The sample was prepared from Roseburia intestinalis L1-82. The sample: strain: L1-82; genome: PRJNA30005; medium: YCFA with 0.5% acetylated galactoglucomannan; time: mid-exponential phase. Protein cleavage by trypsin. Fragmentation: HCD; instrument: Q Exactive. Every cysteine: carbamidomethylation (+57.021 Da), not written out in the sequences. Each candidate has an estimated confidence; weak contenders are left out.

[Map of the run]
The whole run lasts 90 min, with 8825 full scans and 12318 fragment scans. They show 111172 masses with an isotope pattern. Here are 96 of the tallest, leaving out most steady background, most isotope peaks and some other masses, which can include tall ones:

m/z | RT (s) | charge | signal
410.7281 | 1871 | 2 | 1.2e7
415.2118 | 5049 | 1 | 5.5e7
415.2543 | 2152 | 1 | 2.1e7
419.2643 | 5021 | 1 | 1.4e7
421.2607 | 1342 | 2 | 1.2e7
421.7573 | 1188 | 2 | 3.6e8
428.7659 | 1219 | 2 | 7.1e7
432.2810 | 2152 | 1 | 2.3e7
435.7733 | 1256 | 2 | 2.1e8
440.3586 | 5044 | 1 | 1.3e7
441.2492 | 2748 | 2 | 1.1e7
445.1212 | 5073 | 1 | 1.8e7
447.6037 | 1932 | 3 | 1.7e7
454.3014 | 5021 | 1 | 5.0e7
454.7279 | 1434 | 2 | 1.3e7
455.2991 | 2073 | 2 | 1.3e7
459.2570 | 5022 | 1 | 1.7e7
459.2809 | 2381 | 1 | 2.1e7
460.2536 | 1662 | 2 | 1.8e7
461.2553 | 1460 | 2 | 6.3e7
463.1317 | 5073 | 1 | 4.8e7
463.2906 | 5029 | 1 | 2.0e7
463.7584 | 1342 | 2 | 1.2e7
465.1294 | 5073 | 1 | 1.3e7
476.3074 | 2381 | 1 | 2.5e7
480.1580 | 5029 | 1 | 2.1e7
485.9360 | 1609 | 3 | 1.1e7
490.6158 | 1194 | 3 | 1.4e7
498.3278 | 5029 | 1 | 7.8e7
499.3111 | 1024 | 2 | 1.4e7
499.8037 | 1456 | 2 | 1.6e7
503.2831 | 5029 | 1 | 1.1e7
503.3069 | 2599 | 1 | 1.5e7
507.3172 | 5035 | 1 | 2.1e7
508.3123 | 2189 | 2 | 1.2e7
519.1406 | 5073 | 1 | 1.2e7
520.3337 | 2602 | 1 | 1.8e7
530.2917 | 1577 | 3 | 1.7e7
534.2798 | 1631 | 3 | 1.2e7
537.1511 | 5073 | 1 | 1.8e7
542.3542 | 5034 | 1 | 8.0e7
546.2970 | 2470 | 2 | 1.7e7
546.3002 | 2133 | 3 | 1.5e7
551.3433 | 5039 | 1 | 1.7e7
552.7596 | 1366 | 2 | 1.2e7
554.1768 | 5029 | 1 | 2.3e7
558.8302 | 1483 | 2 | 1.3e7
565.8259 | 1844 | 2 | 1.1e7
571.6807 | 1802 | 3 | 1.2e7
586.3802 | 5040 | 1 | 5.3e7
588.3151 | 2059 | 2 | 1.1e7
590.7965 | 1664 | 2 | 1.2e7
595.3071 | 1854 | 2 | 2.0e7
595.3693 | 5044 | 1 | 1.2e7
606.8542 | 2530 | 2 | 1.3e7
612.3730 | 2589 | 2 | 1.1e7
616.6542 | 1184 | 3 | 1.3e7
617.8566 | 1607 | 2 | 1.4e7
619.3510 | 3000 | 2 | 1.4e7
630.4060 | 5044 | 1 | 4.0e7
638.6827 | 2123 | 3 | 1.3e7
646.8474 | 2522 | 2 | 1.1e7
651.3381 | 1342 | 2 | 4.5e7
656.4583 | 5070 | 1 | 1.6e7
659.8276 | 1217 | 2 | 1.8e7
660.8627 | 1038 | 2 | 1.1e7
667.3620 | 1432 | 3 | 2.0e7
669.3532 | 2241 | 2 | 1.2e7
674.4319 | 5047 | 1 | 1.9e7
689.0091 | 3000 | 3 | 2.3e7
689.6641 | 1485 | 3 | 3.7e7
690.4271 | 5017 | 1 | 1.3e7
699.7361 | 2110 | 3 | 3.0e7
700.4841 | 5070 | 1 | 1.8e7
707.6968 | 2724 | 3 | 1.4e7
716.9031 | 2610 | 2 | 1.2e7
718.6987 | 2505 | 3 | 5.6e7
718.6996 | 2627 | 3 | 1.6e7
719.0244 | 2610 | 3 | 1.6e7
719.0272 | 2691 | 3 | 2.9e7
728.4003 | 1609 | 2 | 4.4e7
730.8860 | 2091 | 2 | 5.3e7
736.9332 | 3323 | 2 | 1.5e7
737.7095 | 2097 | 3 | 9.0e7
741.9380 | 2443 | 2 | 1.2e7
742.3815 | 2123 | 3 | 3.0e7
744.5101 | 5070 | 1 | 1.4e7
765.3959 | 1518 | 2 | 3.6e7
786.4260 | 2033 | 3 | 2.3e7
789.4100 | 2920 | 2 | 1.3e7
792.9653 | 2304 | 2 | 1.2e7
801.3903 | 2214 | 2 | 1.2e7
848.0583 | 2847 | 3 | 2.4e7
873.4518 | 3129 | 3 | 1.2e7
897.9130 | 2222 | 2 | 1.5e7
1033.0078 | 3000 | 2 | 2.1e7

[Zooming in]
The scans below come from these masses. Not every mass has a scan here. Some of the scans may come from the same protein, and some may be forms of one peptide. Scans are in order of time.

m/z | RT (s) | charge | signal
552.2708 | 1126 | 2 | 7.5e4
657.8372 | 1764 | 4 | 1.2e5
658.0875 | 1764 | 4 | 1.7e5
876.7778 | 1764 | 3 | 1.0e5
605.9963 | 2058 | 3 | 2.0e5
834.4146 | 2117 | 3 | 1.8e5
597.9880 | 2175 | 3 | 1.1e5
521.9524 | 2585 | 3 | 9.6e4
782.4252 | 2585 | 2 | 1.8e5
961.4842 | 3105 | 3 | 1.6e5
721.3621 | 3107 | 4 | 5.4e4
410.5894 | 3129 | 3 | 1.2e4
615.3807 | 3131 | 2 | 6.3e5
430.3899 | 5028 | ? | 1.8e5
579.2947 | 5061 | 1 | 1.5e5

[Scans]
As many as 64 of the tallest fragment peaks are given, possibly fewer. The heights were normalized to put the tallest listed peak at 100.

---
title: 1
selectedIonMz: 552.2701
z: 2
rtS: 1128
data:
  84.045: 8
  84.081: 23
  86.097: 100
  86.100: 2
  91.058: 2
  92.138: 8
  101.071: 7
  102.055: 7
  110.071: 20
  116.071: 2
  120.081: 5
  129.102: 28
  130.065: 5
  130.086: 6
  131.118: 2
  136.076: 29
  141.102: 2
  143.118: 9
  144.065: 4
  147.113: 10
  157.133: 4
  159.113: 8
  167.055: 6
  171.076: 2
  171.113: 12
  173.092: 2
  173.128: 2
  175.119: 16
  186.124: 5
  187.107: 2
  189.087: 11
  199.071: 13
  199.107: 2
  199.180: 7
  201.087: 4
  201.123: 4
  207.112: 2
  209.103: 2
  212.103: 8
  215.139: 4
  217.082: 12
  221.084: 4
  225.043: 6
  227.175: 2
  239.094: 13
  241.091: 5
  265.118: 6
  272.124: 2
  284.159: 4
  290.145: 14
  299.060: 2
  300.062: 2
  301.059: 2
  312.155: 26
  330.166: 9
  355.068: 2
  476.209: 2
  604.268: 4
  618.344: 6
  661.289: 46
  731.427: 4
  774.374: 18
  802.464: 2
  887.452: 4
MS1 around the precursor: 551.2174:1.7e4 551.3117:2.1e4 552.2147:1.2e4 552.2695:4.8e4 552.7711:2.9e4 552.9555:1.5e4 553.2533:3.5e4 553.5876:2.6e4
Plausible peptides:
1. DTLIGQADDR, probability 99%
Fragment ions:
- 175.119: y1
- 290.145: y2
- 476.209: y4
- 604.268: y5
- 661.289: y6
- 774.374: y7
- 887.452: y8
- 217.082: b2
- 330.166: b3
- 199.071: b2-H2O
- 312.155: b3-H2O
- 189.087: a2
- 143.118: int(IG-CO)
- 171.113: int(IG)
- 199.180: int(LI-CO)
- 215.139: int(TL)
- 227.175: int(LI)
- 84.045: immonium Q-NH3
- 86.097: immonium L/I
- 101.071: immonium Q

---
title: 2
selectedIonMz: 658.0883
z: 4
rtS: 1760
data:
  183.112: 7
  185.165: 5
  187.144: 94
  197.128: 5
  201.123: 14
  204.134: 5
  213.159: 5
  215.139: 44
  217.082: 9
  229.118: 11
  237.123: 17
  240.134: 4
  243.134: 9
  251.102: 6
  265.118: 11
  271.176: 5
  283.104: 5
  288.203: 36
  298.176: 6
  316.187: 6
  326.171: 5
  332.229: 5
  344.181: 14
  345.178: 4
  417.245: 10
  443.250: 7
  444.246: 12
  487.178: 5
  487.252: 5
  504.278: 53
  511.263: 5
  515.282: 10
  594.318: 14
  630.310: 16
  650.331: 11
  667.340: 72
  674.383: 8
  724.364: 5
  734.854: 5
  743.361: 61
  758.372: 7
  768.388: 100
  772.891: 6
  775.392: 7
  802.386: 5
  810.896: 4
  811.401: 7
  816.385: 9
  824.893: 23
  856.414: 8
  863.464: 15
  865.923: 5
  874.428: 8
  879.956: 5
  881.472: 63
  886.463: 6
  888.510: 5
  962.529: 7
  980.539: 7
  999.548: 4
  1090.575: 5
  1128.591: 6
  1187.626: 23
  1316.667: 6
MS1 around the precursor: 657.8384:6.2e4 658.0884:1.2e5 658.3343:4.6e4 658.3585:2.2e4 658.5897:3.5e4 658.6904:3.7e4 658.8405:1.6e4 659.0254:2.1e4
Plausible peptides:
1. KSEVADQKIEGNADYVLTYSEIR with an M+1 precursor, probability 99%
Fragment ions:
- 288.203: y2
- 417.245: y3
- 504.278: y4
- 667.340: y5
- 768.388: y6
- 881.472: y7
- 980.539: y8
- 345.178: b3
- 444.246: b4
- 515.282: b5
- 630.310: b6
- 758.372: b7
- 886.463: b8
- 999.548: b9
- 1128.591: b10
- 650.331: b12(2+)
- 743.361: b14(2+)
- 824.893: b15(2+)
- 874.428: b16(2+)
- 271.176: y2-NH3
- 487.252: y4-NH3
- 863.464: y7-H2O
- 962.529: y8-H2O
- 734.854: b14-NH3(2+)
- 816.385: b15-NH3(2+)
- 865.923: b16-NH3(2+)
- 185.165: int(VL-CO)
- 187.144: int(LT-CO)
- 197.128: int(LT-H2O)
- 201.123: int(EV-CO)
- 213.159: int(VL)
- 215.139: int(LT)
- 217.082: int(SE)
- 229.118: int(EV)
- 237.123: int(TY-CO)
- 243.134: int(IE)
- 251.102: int(YS)
- 265.118: int(TY)

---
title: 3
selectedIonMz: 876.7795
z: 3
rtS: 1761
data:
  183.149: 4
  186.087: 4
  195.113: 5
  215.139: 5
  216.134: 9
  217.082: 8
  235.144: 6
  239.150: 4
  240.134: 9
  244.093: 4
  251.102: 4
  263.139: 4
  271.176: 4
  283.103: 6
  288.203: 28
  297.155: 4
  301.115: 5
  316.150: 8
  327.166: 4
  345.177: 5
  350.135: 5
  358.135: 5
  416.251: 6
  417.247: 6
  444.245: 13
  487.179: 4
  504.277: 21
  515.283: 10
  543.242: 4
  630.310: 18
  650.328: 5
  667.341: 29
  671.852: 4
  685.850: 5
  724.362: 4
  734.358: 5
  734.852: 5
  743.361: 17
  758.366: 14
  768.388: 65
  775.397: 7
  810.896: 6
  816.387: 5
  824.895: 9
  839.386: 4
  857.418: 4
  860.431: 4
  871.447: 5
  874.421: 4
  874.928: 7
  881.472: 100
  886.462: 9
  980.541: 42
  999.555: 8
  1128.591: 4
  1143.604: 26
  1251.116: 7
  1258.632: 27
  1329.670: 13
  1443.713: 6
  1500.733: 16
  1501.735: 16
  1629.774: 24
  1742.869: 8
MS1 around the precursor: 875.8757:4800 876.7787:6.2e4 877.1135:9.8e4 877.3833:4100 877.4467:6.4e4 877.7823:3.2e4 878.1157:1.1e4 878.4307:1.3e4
Plausible peptides:
1. KSEVADQKIEGNADYVLTYSEIR, probability 99%
Fragment ions:
- 288.203: y2
- 417.247: y3
- 504.277: y4
- 667.341: y5
- 768.388: y6
- 881.472: y7
- 980.541: y8
- 1143.604: y9
- 1258.632: y10
- 1329.670: y11
- 1443.713: y12
- 1500.733: y13
- 1629.774: y14
- 1742.869: y15
- 216.134: b2
- 345.177: b3
- 444.245: b4
- 515.283: b5
- 630.310: b6
- 758.366: b7
- 886.462: b8
- 999.555: b9
- 1128.591: b10
- 650.328: b12(2+)
- 685.850: b13(2+)
- 743.361: b14(2+)
- 824.895: b15(2+)
- 874.421: b16(2+)
- 271.176: y2-NH3
- 327.166: b3-H2O
- 734.358: b14-H2O(2+)
- 734.852: b14-NH3(2+)
- 816.387: b15-NH3(2+)
- 416.251: a4
- 186.087: int(NA)
- 215.139: int(LT)
- 217.082: int(SE)
- 235.144: int(YV-CO)
- 244.093: int(DQ)
- 251.102: int(YS)
- 263.139: int(YV)
- 283.103: int(EGN-H2O)
- 301.115: int(EGN)
- 316.150: int(SEV)
- 350.135: int(ADY)
- 358.135: int(GNAD)
- 874.928: b16(2+) 13C
- 1501.735: y13 13C

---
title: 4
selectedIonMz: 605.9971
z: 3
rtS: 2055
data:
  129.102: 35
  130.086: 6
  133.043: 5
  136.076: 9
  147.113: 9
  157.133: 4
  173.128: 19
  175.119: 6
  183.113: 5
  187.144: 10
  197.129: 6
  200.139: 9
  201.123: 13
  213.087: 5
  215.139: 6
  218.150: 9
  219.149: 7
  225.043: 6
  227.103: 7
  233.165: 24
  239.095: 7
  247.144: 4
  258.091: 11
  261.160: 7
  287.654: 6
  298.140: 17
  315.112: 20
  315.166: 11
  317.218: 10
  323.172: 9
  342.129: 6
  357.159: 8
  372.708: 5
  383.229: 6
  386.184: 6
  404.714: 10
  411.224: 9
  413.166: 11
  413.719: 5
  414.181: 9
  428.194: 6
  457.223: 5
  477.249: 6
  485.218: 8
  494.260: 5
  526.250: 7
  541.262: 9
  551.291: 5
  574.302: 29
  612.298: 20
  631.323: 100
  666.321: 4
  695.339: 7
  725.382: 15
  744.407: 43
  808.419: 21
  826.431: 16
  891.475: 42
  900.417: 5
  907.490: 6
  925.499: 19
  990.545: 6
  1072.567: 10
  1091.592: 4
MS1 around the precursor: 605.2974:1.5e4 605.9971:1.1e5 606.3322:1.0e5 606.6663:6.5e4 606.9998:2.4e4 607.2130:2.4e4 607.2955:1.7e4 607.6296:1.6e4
Plausible peptides:
1. AKDPEAITVFIGPCVAK, probability 99%
Fragment ions:
- 147.113: y1
- 218.150: y2
- 317.218: y3
- 477.249: y4
- 574.302: y5
- 287.654: y5(2+)
- 631.323: y6
- 744.407: y7
- 372.708: y7(2+)
- 891.475: y8
- 990.545: y9
- 1091.592: y10
- 200.139: b2
- 315.166: b3
- 541.262: b5
- 612.298: b6
- 725.382: b7
- 826.431: b8
- 413.719: b8(2+)
- 925.499: b9
- 1072.567: b10
- 129.102: y1-H2O
- 130.086: y1-NH3
- 201.123: y2-NH3
- 183.113: b2-NH3
- 298.140: b3-NH3
- 808.419: b8-H2O
- 404.714: b8-H2O(2+)
- 907.490: b9-H2O
- 187.144: int(IT-CO)
- 197.129: int(IT-H2O)
- 213.087: int(DP)
- 215.139: int(IT)
- 219.149: int(VF-CO)
- 227.103: int(PE)
- 233.165: int(FI-CO)
- 247.144: int(VF)
- 258.091: int(PC)
- 261.160: int(FI)
- 315.112: int(GPC)
- 342.129: int(DPE)
- 357.159: int(PCV)
- 411.224: int(PEAI)
- 413.166: int(DPEA)
- 414.181: int(GPCV)
- 428.194: int(IGPC)
- 133.043: immonium C(cam)

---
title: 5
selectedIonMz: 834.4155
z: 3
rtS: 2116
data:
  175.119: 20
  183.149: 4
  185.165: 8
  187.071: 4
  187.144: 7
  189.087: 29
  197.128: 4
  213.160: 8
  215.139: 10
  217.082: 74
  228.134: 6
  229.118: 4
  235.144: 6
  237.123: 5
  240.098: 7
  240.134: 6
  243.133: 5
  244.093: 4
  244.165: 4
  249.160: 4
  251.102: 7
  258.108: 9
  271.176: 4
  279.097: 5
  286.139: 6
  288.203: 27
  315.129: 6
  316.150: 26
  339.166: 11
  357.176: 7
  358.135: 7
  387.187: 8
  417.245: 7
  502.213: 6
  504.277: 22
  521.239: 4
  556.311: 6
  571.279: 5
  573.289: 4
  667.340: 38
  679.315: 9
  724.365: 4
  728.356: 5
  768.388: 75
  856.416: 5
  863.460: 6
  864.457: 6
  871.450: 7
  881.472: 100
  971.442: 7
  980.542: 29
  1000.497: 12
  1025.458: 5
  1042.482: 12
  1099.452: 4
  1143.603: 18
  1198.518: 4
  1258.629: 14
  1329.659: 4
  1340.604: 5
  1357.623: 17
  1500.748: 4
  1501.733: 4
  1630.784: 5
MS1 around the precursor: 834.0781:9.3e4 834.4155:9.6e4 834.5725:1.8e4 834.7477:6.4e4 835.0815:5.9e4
Plausible peptides:
1. SEVADQKIEGNADYVLTYSEIR with an M+1 precursor, probability 99%
Fragment ions:
- 175.119: y1
- 288.203: y2
- 417.245: y3
- 504.277: y4
- 667.340: y5
- 768.388: y6
- 881.472: y7
- 980.542: y8
- 1143.603: y9
- 1258.629: y10
- 1329.659: y11
- 217.082: b2
- 316.150: b3
- 387.187: b4
- 502.213: b5
- 871.450: b8
- 1000.497: b9
- 1357.623: b13
- 679.315: b13(2+)
- 271.176: y2-NH3
- 863.460: y7-H2O
- 1340.604: b13-NH3
- 189.087: a2
- 185.165: int(VL-CO)
- 187.071: int(AD)
- 187.144: int(LT-CO)
- 197.128: int(LT-H2O)
- 213.160: int(VL)
- 215.139: int(LT)
- 229.118: int(EV)
- 243.133: int(IE)
- 244.093: int(DQ)
- 251.102: int(YS)
- 279.097: int(DY)
- 286.139: int(VAD)
- 315.129: int(ADQ)
- 358.135: int(GNAD)
- 864.457: y7-H2O 13C

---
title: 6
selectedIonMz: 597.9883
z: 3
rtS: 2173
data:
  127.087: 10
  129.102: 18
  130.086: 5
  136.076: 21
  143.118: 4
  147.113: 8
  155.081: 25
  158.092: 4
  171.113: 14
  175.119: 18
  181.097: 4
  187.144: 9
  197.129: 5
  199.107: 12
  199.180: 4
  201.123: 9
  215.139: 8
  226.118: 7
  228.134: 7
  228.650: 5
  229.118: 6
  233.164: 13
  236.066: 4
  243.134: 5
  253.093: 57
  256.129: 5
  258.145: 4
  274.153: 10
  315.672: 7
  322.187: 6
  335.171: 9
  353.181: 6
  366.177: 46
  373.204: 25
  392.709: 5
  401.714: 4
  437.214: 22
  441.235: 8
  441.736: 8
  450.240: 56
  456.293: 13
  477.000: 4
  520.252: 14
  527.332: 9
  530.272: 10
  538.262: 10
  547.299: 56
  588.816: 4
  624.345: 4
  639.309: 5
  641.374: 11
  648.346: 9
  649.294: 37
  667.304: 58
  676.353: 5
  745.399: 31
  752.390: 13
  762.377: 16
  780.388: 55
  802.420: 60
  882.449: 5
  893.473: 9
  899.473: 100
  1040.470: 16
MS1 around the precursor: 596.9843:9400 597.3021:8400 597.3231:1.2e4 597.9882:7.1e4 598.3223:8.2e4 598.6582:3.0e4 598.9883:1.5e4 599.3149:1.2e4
Plausible peptides:
1. DHIATELIPGPTPQFR, probability 99%
Fragment ions:
- 175.119: y1
- 322.187: y2
- 547.299: y4
- 274.153: y4(2+)
- 648.346: y5
- 745.399: y6
- 373.204: y6(2+)
- 802.420: y7
- 401.714: y7(2+)
- 899.473: y8
- 253.093: b2
- 366.177: b3
- 437.214: b4
- 538.262: b5
- 667.304: b6
- 780.388: b7
- 893.473: b8
- 158.092: y1-NH3
- 530.272: y4-NH3
- 315.672: y5-H2O(2+)
- 392.709: y7-H2O(2+)
- 882.449: y8-NH3
- 441.235: y8-H2O(2+)
- 520.252: b5-H2O
- 649.294: b6-H2O
- 762.377: b7-H2O
- 639.309: a6
- 752.390: a7
- 127.087: int(PG-CO)
- 155.081: int(PG)
- 171.113: int(PT-CO)
- 181.097: int(PT-H2O)
- 199.107: int(PT)
- 215.139: int(EL-CO)
- 226.118: int(PQ)
- 243.134: int(EL)
- 256.129: int(GPT)
- 353.181: int(PGPT)
- 441.736: y8-H2O(2+) 13C

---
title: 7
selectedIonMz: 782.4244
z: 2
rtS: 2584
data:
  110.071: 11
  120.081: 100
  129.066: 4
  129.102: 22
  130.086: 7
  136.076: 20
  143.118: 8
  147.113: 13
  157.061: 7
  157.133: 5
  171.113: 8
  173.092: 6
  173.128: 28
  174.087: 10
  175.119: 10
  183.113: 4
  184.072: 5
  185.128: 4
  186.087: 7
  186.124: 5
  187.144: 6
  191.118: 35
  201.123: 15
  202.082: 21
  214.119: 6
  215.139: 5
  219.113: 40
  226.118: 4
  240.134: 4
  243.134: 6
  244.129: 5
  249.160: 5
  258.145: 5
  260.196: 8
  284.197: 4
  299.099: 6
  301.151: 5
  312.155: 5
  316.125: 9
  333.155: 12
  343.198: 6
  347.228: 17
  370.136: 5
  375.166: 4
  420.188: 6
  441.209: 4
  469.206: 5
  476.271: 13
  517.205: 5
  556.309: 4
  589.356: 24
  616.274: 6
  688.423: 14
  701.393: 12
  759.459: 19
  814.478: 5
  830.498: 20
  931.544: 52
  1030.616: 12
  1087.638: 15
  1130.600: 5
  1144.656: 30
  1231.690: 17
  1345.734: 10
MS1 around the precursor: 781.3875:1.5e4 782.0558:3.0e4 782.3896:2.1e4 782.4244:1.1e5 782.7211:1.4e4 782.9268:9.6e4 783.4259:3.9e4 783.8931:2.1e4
Plausible peptides:
1. FANSGGVTAAVLESLK, probability 99%
Fragment ions:
- 147.113: y1
- 260.196: y2
- 347.228: y3
- 476.271: y4
- 589.356: y5
- 688.423: y6
- 759.459: y7
- 830.498: y8
- 931.544: y9
- 1030.616: y10
- 1087.638: y11
- 1144.656: y12
- 1231.690: y13
- 1345.734: y14
- 219.113: b2
- 333.155: b3
- 420.188: b4
- 129.102: y1-H2O
- 130.086: y1-NH3
- 316.125: b3-NH3
- 517.205: b6-NH3
- 616.274: b7-NH3
- 191.118: a2
- 143.118: int(AV-CO)
- 171.113: int(AV)
- 173.092: int(TA)
- 173.128: int(VT-CO)
- 174.087: int(NS-CO)
- 183.113: int(VT-H2O)
- 184.072: int(NS-H2O)
- 186.087: int(AN)
- 201.123: int(VT)
- 202.082: int(NS)
- 214.119: int(GGV)
- 215.139: int(LE-CO)
- 226.118: int(TAA-H2O)
- 240.134: int(GVT-H2O)
- 243.134: int(LE)
- 244.129: int(TAA)
- 258.145: int(GVT)
- 284.197: int(AVL)
- 301.151: int(SGGV)
- 343.198: int(VTAA)
- 120.081: immonium F

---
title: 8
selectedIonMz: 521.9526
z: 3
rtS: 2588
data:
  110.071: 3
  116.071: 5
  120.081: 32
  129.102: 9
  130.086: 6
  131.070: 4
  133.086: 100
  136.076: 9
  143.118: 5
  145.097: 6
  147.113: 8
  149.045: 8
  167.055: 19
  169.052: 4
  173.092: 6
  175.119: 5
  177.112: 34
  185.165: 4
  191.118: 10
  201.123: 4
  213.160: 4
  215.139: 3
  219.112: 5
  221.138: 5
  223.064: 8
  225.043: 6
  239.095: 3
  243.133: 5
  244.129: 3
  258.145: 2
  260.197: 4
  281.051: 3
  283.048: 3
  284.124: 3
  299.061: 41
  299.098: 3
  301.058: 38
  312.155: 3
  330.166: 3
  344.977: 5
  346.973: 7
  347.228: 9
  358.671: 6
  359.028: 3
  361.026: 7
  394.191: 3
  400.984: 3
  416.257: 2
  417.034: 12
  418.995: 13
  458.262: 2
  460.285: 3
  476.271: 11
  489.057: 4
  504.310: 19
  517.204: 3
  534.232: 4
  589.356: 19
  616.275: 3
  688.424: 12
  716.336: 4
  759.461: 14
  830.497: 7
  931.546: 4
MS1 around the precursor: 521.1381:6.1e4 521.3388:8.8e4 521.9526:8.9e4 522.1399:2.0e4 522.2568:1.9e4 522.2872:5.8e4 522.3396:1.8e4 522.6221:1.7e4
The same neutral mass as scan 7, in a different charge state and at about the same time. The peaks in common include that scan's y2, y3, y4, y5, y6, y7, y8 and y9.
Plausible peptides:
1. FANSGGVTAAVLESLK, probability 99%
Fragment ions:
- 147.113: y1
- 260.197: y2
- 347.228: y3
- 476.271: y4
- 589.356: y5
- 688.424: y6
- 759.461: y7
- 830.497: y8
- 931.546: y9
- 219.112: b2
- 534.232: b6
- 129.102: y1-H2O
- 130.086: y1-NH3
- 458.262: y4-H2O
- 517.204: b6-NH3
- 616.275: b7-NH3
- 716.336: b8-H2O
- 191.118: a2
- 244.129: int(TAA)
- 258.145: int(GVT)
- 312.155: int(LES-H2O)
- 330.166: int(LES)
- 120.081: immonium F

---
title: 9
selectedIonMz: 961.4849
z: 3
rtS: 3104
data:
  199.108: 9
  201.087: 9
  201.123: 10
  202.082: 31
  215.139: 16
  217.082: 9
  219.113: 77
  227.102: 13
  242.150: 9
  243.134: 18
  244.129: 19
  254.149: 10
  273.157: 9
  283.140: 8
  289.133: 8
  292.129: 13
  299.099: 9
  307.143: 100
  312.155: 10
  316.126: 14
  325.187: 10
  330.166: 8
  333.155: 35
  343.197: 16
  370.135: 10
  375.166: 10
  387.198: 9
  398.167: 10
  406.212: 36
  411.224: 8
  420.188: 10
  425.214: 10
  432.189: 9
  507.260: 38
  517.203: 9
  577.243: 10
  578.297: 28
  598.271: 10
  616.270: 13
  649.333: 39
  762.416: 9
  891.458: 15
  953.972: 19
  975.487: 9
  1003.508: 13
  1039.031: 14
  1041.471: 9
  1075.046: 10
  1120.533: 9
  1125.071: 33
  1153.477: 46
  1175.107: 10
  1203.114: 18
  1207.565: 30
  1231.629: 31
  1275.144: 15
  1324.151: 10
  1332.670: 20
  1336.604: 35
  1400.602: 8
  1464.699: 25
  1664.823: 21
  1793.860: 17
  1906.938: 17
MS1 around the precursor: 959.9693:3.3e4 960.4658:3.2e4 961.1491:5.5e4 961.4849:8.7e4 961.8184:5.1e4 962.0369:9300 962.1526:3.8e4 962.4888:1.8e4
Plausible peptides:
1. FANSGGVTAAVLESLKESNDEIAATVCK with an M+1 precursor, probability 99%
Fragment ions:
- 307.143: y2
- 406.212: y3
- 507.260: y4
- 578.297: y5
- 649.333: y6
- 762.416: y7
- 891.458: y8
- 1120.533: y10
- 1207.565: y11
- 1336.604: y12
- 1464.699: y13
- 1664.823: y15
- 1793.860: y16
- 1906.938: y17
- 953.972: y17(2+)
- 1003.508: y18(2+)
- 1039.031: y19(2+)
- 1125.071: y21(2+)
- 1203.114: y23(2+)
- 1231.629: y24(2+)
- 1275.144: y25(2+)
- 219.113: b2
- 333.155: b3
- 420.188: b4
- 975.487: b11
- 289.133: y2-H2O
- 316.126: b3-NH3
- 517.203: b6-NH3
- 616.270: b7-NH3
- 201.123: int(VT)
- 202.082: int(NS)
- 215.139: int(LE-CO)
- 217.082: int(ES)
- 242.150: int(AAV)
- 243.134: int(LE)
- 244.129: int(TAA)
- 312.155: int(LES-H2O)
- 330.166: int(LES)
- 343.197: int(VTAA)
- 432.189: int(ATVC)

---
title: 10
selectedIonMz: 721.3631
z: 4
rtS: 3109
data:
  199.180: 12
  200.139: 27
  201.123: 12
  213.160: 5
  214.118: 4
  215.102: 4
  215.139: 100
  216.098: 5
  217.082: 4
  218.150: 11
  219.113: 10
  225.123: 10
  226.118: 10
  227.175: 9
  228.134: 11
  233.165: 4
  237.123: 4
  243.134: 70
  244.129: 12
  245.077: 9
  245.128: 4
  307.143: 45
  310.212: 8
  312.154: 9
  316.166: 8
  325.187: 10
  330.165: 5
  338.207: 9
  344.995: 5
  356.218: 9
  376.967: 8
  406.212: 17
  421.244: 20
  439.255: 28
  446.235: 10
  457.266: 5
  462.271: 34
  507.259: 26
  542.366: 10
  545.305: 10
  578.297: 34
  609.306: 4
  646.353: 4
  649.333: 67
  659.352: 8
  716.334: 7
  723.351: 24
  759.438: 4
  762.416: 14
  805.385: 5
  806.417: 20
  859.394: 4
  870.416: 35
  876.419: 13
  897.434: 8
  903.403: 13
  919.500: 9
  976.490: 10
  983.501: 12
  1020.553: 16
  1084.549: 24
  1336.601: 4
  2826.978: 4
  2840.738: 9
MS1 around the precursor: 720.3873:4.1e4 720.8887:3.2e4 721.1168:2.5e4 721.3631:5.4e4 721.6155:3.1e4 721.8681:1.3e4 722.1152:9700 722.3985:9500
Plausible peptides:
1. FANSGGVTAAVLESLKESNDEIAATVCK with an M+1 precursor, probability 90%
Fragment ions:
- 307.143: y2
- 406.212: y3
- 507.259: y4
- 578.297: y5
- 649.333: y6
- 762.416: y7
- 446.235: y8(2+)
- 1336.601: y12
- 897.434: y16(2+)
- 219.113: b2
- 805.385: b9
- 876.419: b10
- 245.128: y4-H2O(2+)
- 316.166: y6-H2O(2+)
- 716.334: b8-H2O
- 859.394: b10-NH3
- 214.118: int(GGV)
- 226.118: int(TAA-H2O)
- 244.129: int(TAA)
- 312.154: int(LES-H2O)
- 330.165: int(LES)

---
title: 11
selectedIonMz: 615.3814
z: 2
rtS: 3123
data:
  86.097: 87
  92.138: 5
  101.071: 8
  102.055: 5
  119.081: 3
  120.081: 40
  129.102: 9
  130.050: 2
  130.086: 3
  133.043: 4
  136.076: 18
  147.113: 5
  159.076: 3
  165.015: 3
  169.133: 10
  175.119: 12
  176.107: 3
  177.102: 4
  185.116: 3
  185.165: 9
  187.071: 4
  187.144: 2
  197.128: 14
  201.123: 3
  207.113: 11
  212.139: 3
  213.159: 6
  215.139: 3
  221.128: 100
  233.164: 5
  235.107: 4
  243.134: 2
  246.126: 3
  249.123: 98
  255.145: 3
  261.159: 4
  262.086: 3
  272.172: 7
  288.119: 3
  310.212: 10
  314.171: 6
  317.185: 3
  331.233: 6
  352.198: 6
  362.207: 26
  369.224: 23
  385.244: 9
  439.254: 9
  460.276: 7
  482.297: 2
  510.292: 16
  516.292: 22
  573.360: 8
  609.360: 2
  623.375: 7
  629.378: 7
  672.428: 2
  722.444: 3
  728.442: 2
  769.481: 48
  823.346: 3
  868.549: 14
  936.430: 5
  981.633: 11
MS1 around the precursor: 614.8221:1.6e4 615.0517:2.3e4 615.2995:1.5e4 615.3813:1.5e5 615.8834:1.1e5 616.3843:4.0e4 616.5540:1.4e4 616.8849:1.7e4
Plausible peptides:
1. TFIVPVIEALK, probability 99%
Fragment ions:
- 147.113: y1
- 331.233: y3
- 460.276: y4
- 573.360: y5
- 672.428: y6
- 769.481: y7
- 385.244: y7(2+)
- 868.549: y8
- 981.633: y9
- 249.123: b2
- 362.207: b3
- 129.102: y1-H2O
- 130.086: y1-NH3
- 221.128: a2
- 169.133: int(VP-CO)
- 185.165: int(IV-CO)
- 197.128: int(VP)
- 213.159: int(IV)
- 215.139: int(IE-CO)
- 233.164: int(FI-CO)
- 243.134: int(IE)
- 261.159: int(FI)
- 310.212: int(IVP)
- 314.171: int(IEA)
- 439.254: int(PVIE)
- 510.292: int(PVIEA)
- 623.375: int(PVIEAL)
- 86.097: immonium L/I
- 102.055: immonium E
- 120.081: immonium F

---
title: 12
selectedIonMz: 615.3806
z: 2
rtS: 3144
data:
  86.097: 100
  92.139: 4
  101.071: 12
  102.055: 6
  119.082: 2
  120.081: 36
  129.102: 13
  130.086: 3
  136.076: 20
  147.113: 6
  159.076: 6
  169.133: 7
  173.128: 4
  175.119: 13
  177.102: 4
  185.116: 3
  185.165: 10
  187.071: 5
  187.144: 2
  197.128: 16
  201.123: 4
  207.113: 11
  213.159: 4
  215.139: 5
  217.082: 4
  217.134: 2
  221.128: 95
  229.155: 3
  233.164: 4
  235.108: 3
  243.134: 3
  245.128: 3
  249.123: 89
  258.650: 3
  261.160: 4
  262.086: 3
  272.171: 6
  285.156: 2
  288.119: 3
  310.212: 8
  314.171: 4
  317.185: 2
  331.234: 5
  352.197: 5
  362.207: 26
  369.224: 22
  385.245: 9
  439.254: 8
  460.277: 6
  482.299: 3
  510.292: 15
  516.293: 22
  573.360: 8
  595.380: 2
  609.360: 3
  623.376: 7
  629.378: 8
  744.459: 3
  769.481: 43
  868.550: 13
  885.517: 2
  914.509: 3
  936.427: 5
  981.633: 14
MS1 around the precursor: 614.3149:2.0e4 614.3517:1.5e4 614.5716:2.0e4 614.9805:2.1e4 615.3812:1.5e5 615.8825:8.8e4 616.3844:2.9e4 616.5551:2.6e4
Same precursor as scan 11 and at about the same time. Shared peaks include scan 11's y1, y3, y4, y5, y7, y7(2+), y8 and y9.
Plausible peptides:
1. TFIVPVIEALK, probability 99%
Fragment ions:
- 147.113: y1
- 331.234: y3
- 460.277: y4
- 573.360: y5
- 769.481: y7
- 385.245: y7(2+)
- 868.550: y8
- 981.633: y9
- 249.123: b2
- 362.207: b3
- 129.102: y1-H2O
- 130.086: y1-NH3
- 221.128: a2
- 169.133: int(VP-CO)
- 185.165: int(IV-CO)
- 197.128: int(VP)
- 213.159: int(IV)
- 215.139: int(IE-CO)
- 233.164: int(FI-CO)
- 243.134: int(IE)
- 261.160: int(FI)
- 310.212: int(IVP)
- 314.171: int(IEA)
- 439.254: int(PVIE)
- 510.292: int(PVIEA)
- 623.376: int(PVIEAL)
- 86.097: immonium L/I
- 102.055: immonium E
- 120.081: immonium F

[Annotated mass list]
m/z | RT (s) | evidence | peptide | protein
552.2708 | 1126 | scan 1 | DTLIGQADDR | Iron hydrogenase 1 (A0AAQ2Z6R5)
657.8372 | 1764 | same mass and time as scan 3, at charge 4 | KSEVADQKIEGNADYVLTYSEIR | Iron hydrogenase 1 (A0AAQ2Z6R5)
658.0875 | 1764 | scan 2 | KSEVADQKIEGNADYVLTYSEIR with an M+1 precursor | Iron hydrogenase 1 (A0AAQ2Z6R5)
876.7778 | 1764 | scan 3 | KSEVADQKIEGNADYVLTYSEIR | Iron hydrogenase 1 (A0AAQ2Z6R5)
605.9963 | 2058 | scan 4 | AKDPEAITVFIGPCVAK | Iron hydrogenase 1 (A0AAQ2Z6R5)
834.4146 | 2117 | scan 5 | SEVADQKIEGNADYVLTYSEIR with an M+1 precursor | Iron hydrogenase 1 (A0AAQ2Z6R5)
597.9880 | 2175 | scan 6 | DHIATELIPGPTPQFR | Iron hydrogenase 1 (A0AAQ2Z6R5)
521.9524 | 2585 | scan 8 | FANSGGVTAAVLESLK | Iron hydrogenase 1 (A0AAQ2Z6R5)
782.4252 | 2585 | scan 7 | FANSGGVTAAVLESLK | Iron hydrogenase 1 (A0AAQ2Z6R5)
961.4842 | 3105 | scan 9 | FANSGGVTAAVLESLKESNDEIAATVCK with an M+1 precursor | Iron hydrogenase 1 (A0AAQ2Z6R5)
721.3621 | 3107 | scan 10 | FANSGGVTAAVLESLKESNDEIAATVCK with an M+1 precursor | Iron hydrogenase 1 (A0AAQ2Z6R5)
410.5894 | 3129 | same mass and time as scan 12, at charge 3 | TFIVPVIEALK | Iron hydrogenase 1 (A0AAQ2Z6R5)
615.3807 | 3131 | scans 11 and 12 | TFIVPVIEALK | Iron hydrogenase 1 (A0AAQ2Z6R5)
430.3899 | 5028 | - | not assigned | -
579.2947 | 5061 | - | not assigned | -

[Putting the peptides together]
- Scans 1, 2, 3, 4, 5, 6, 7, 8, 9, 10, 11 and 12: 8 peptides of Iron hydrogenase 1 (RIL182_02332, A0AAQ2Z6R5). These scans cover residues 32-47, 195-205, 310-349, 376-403 and 454-463 of its 482 residues.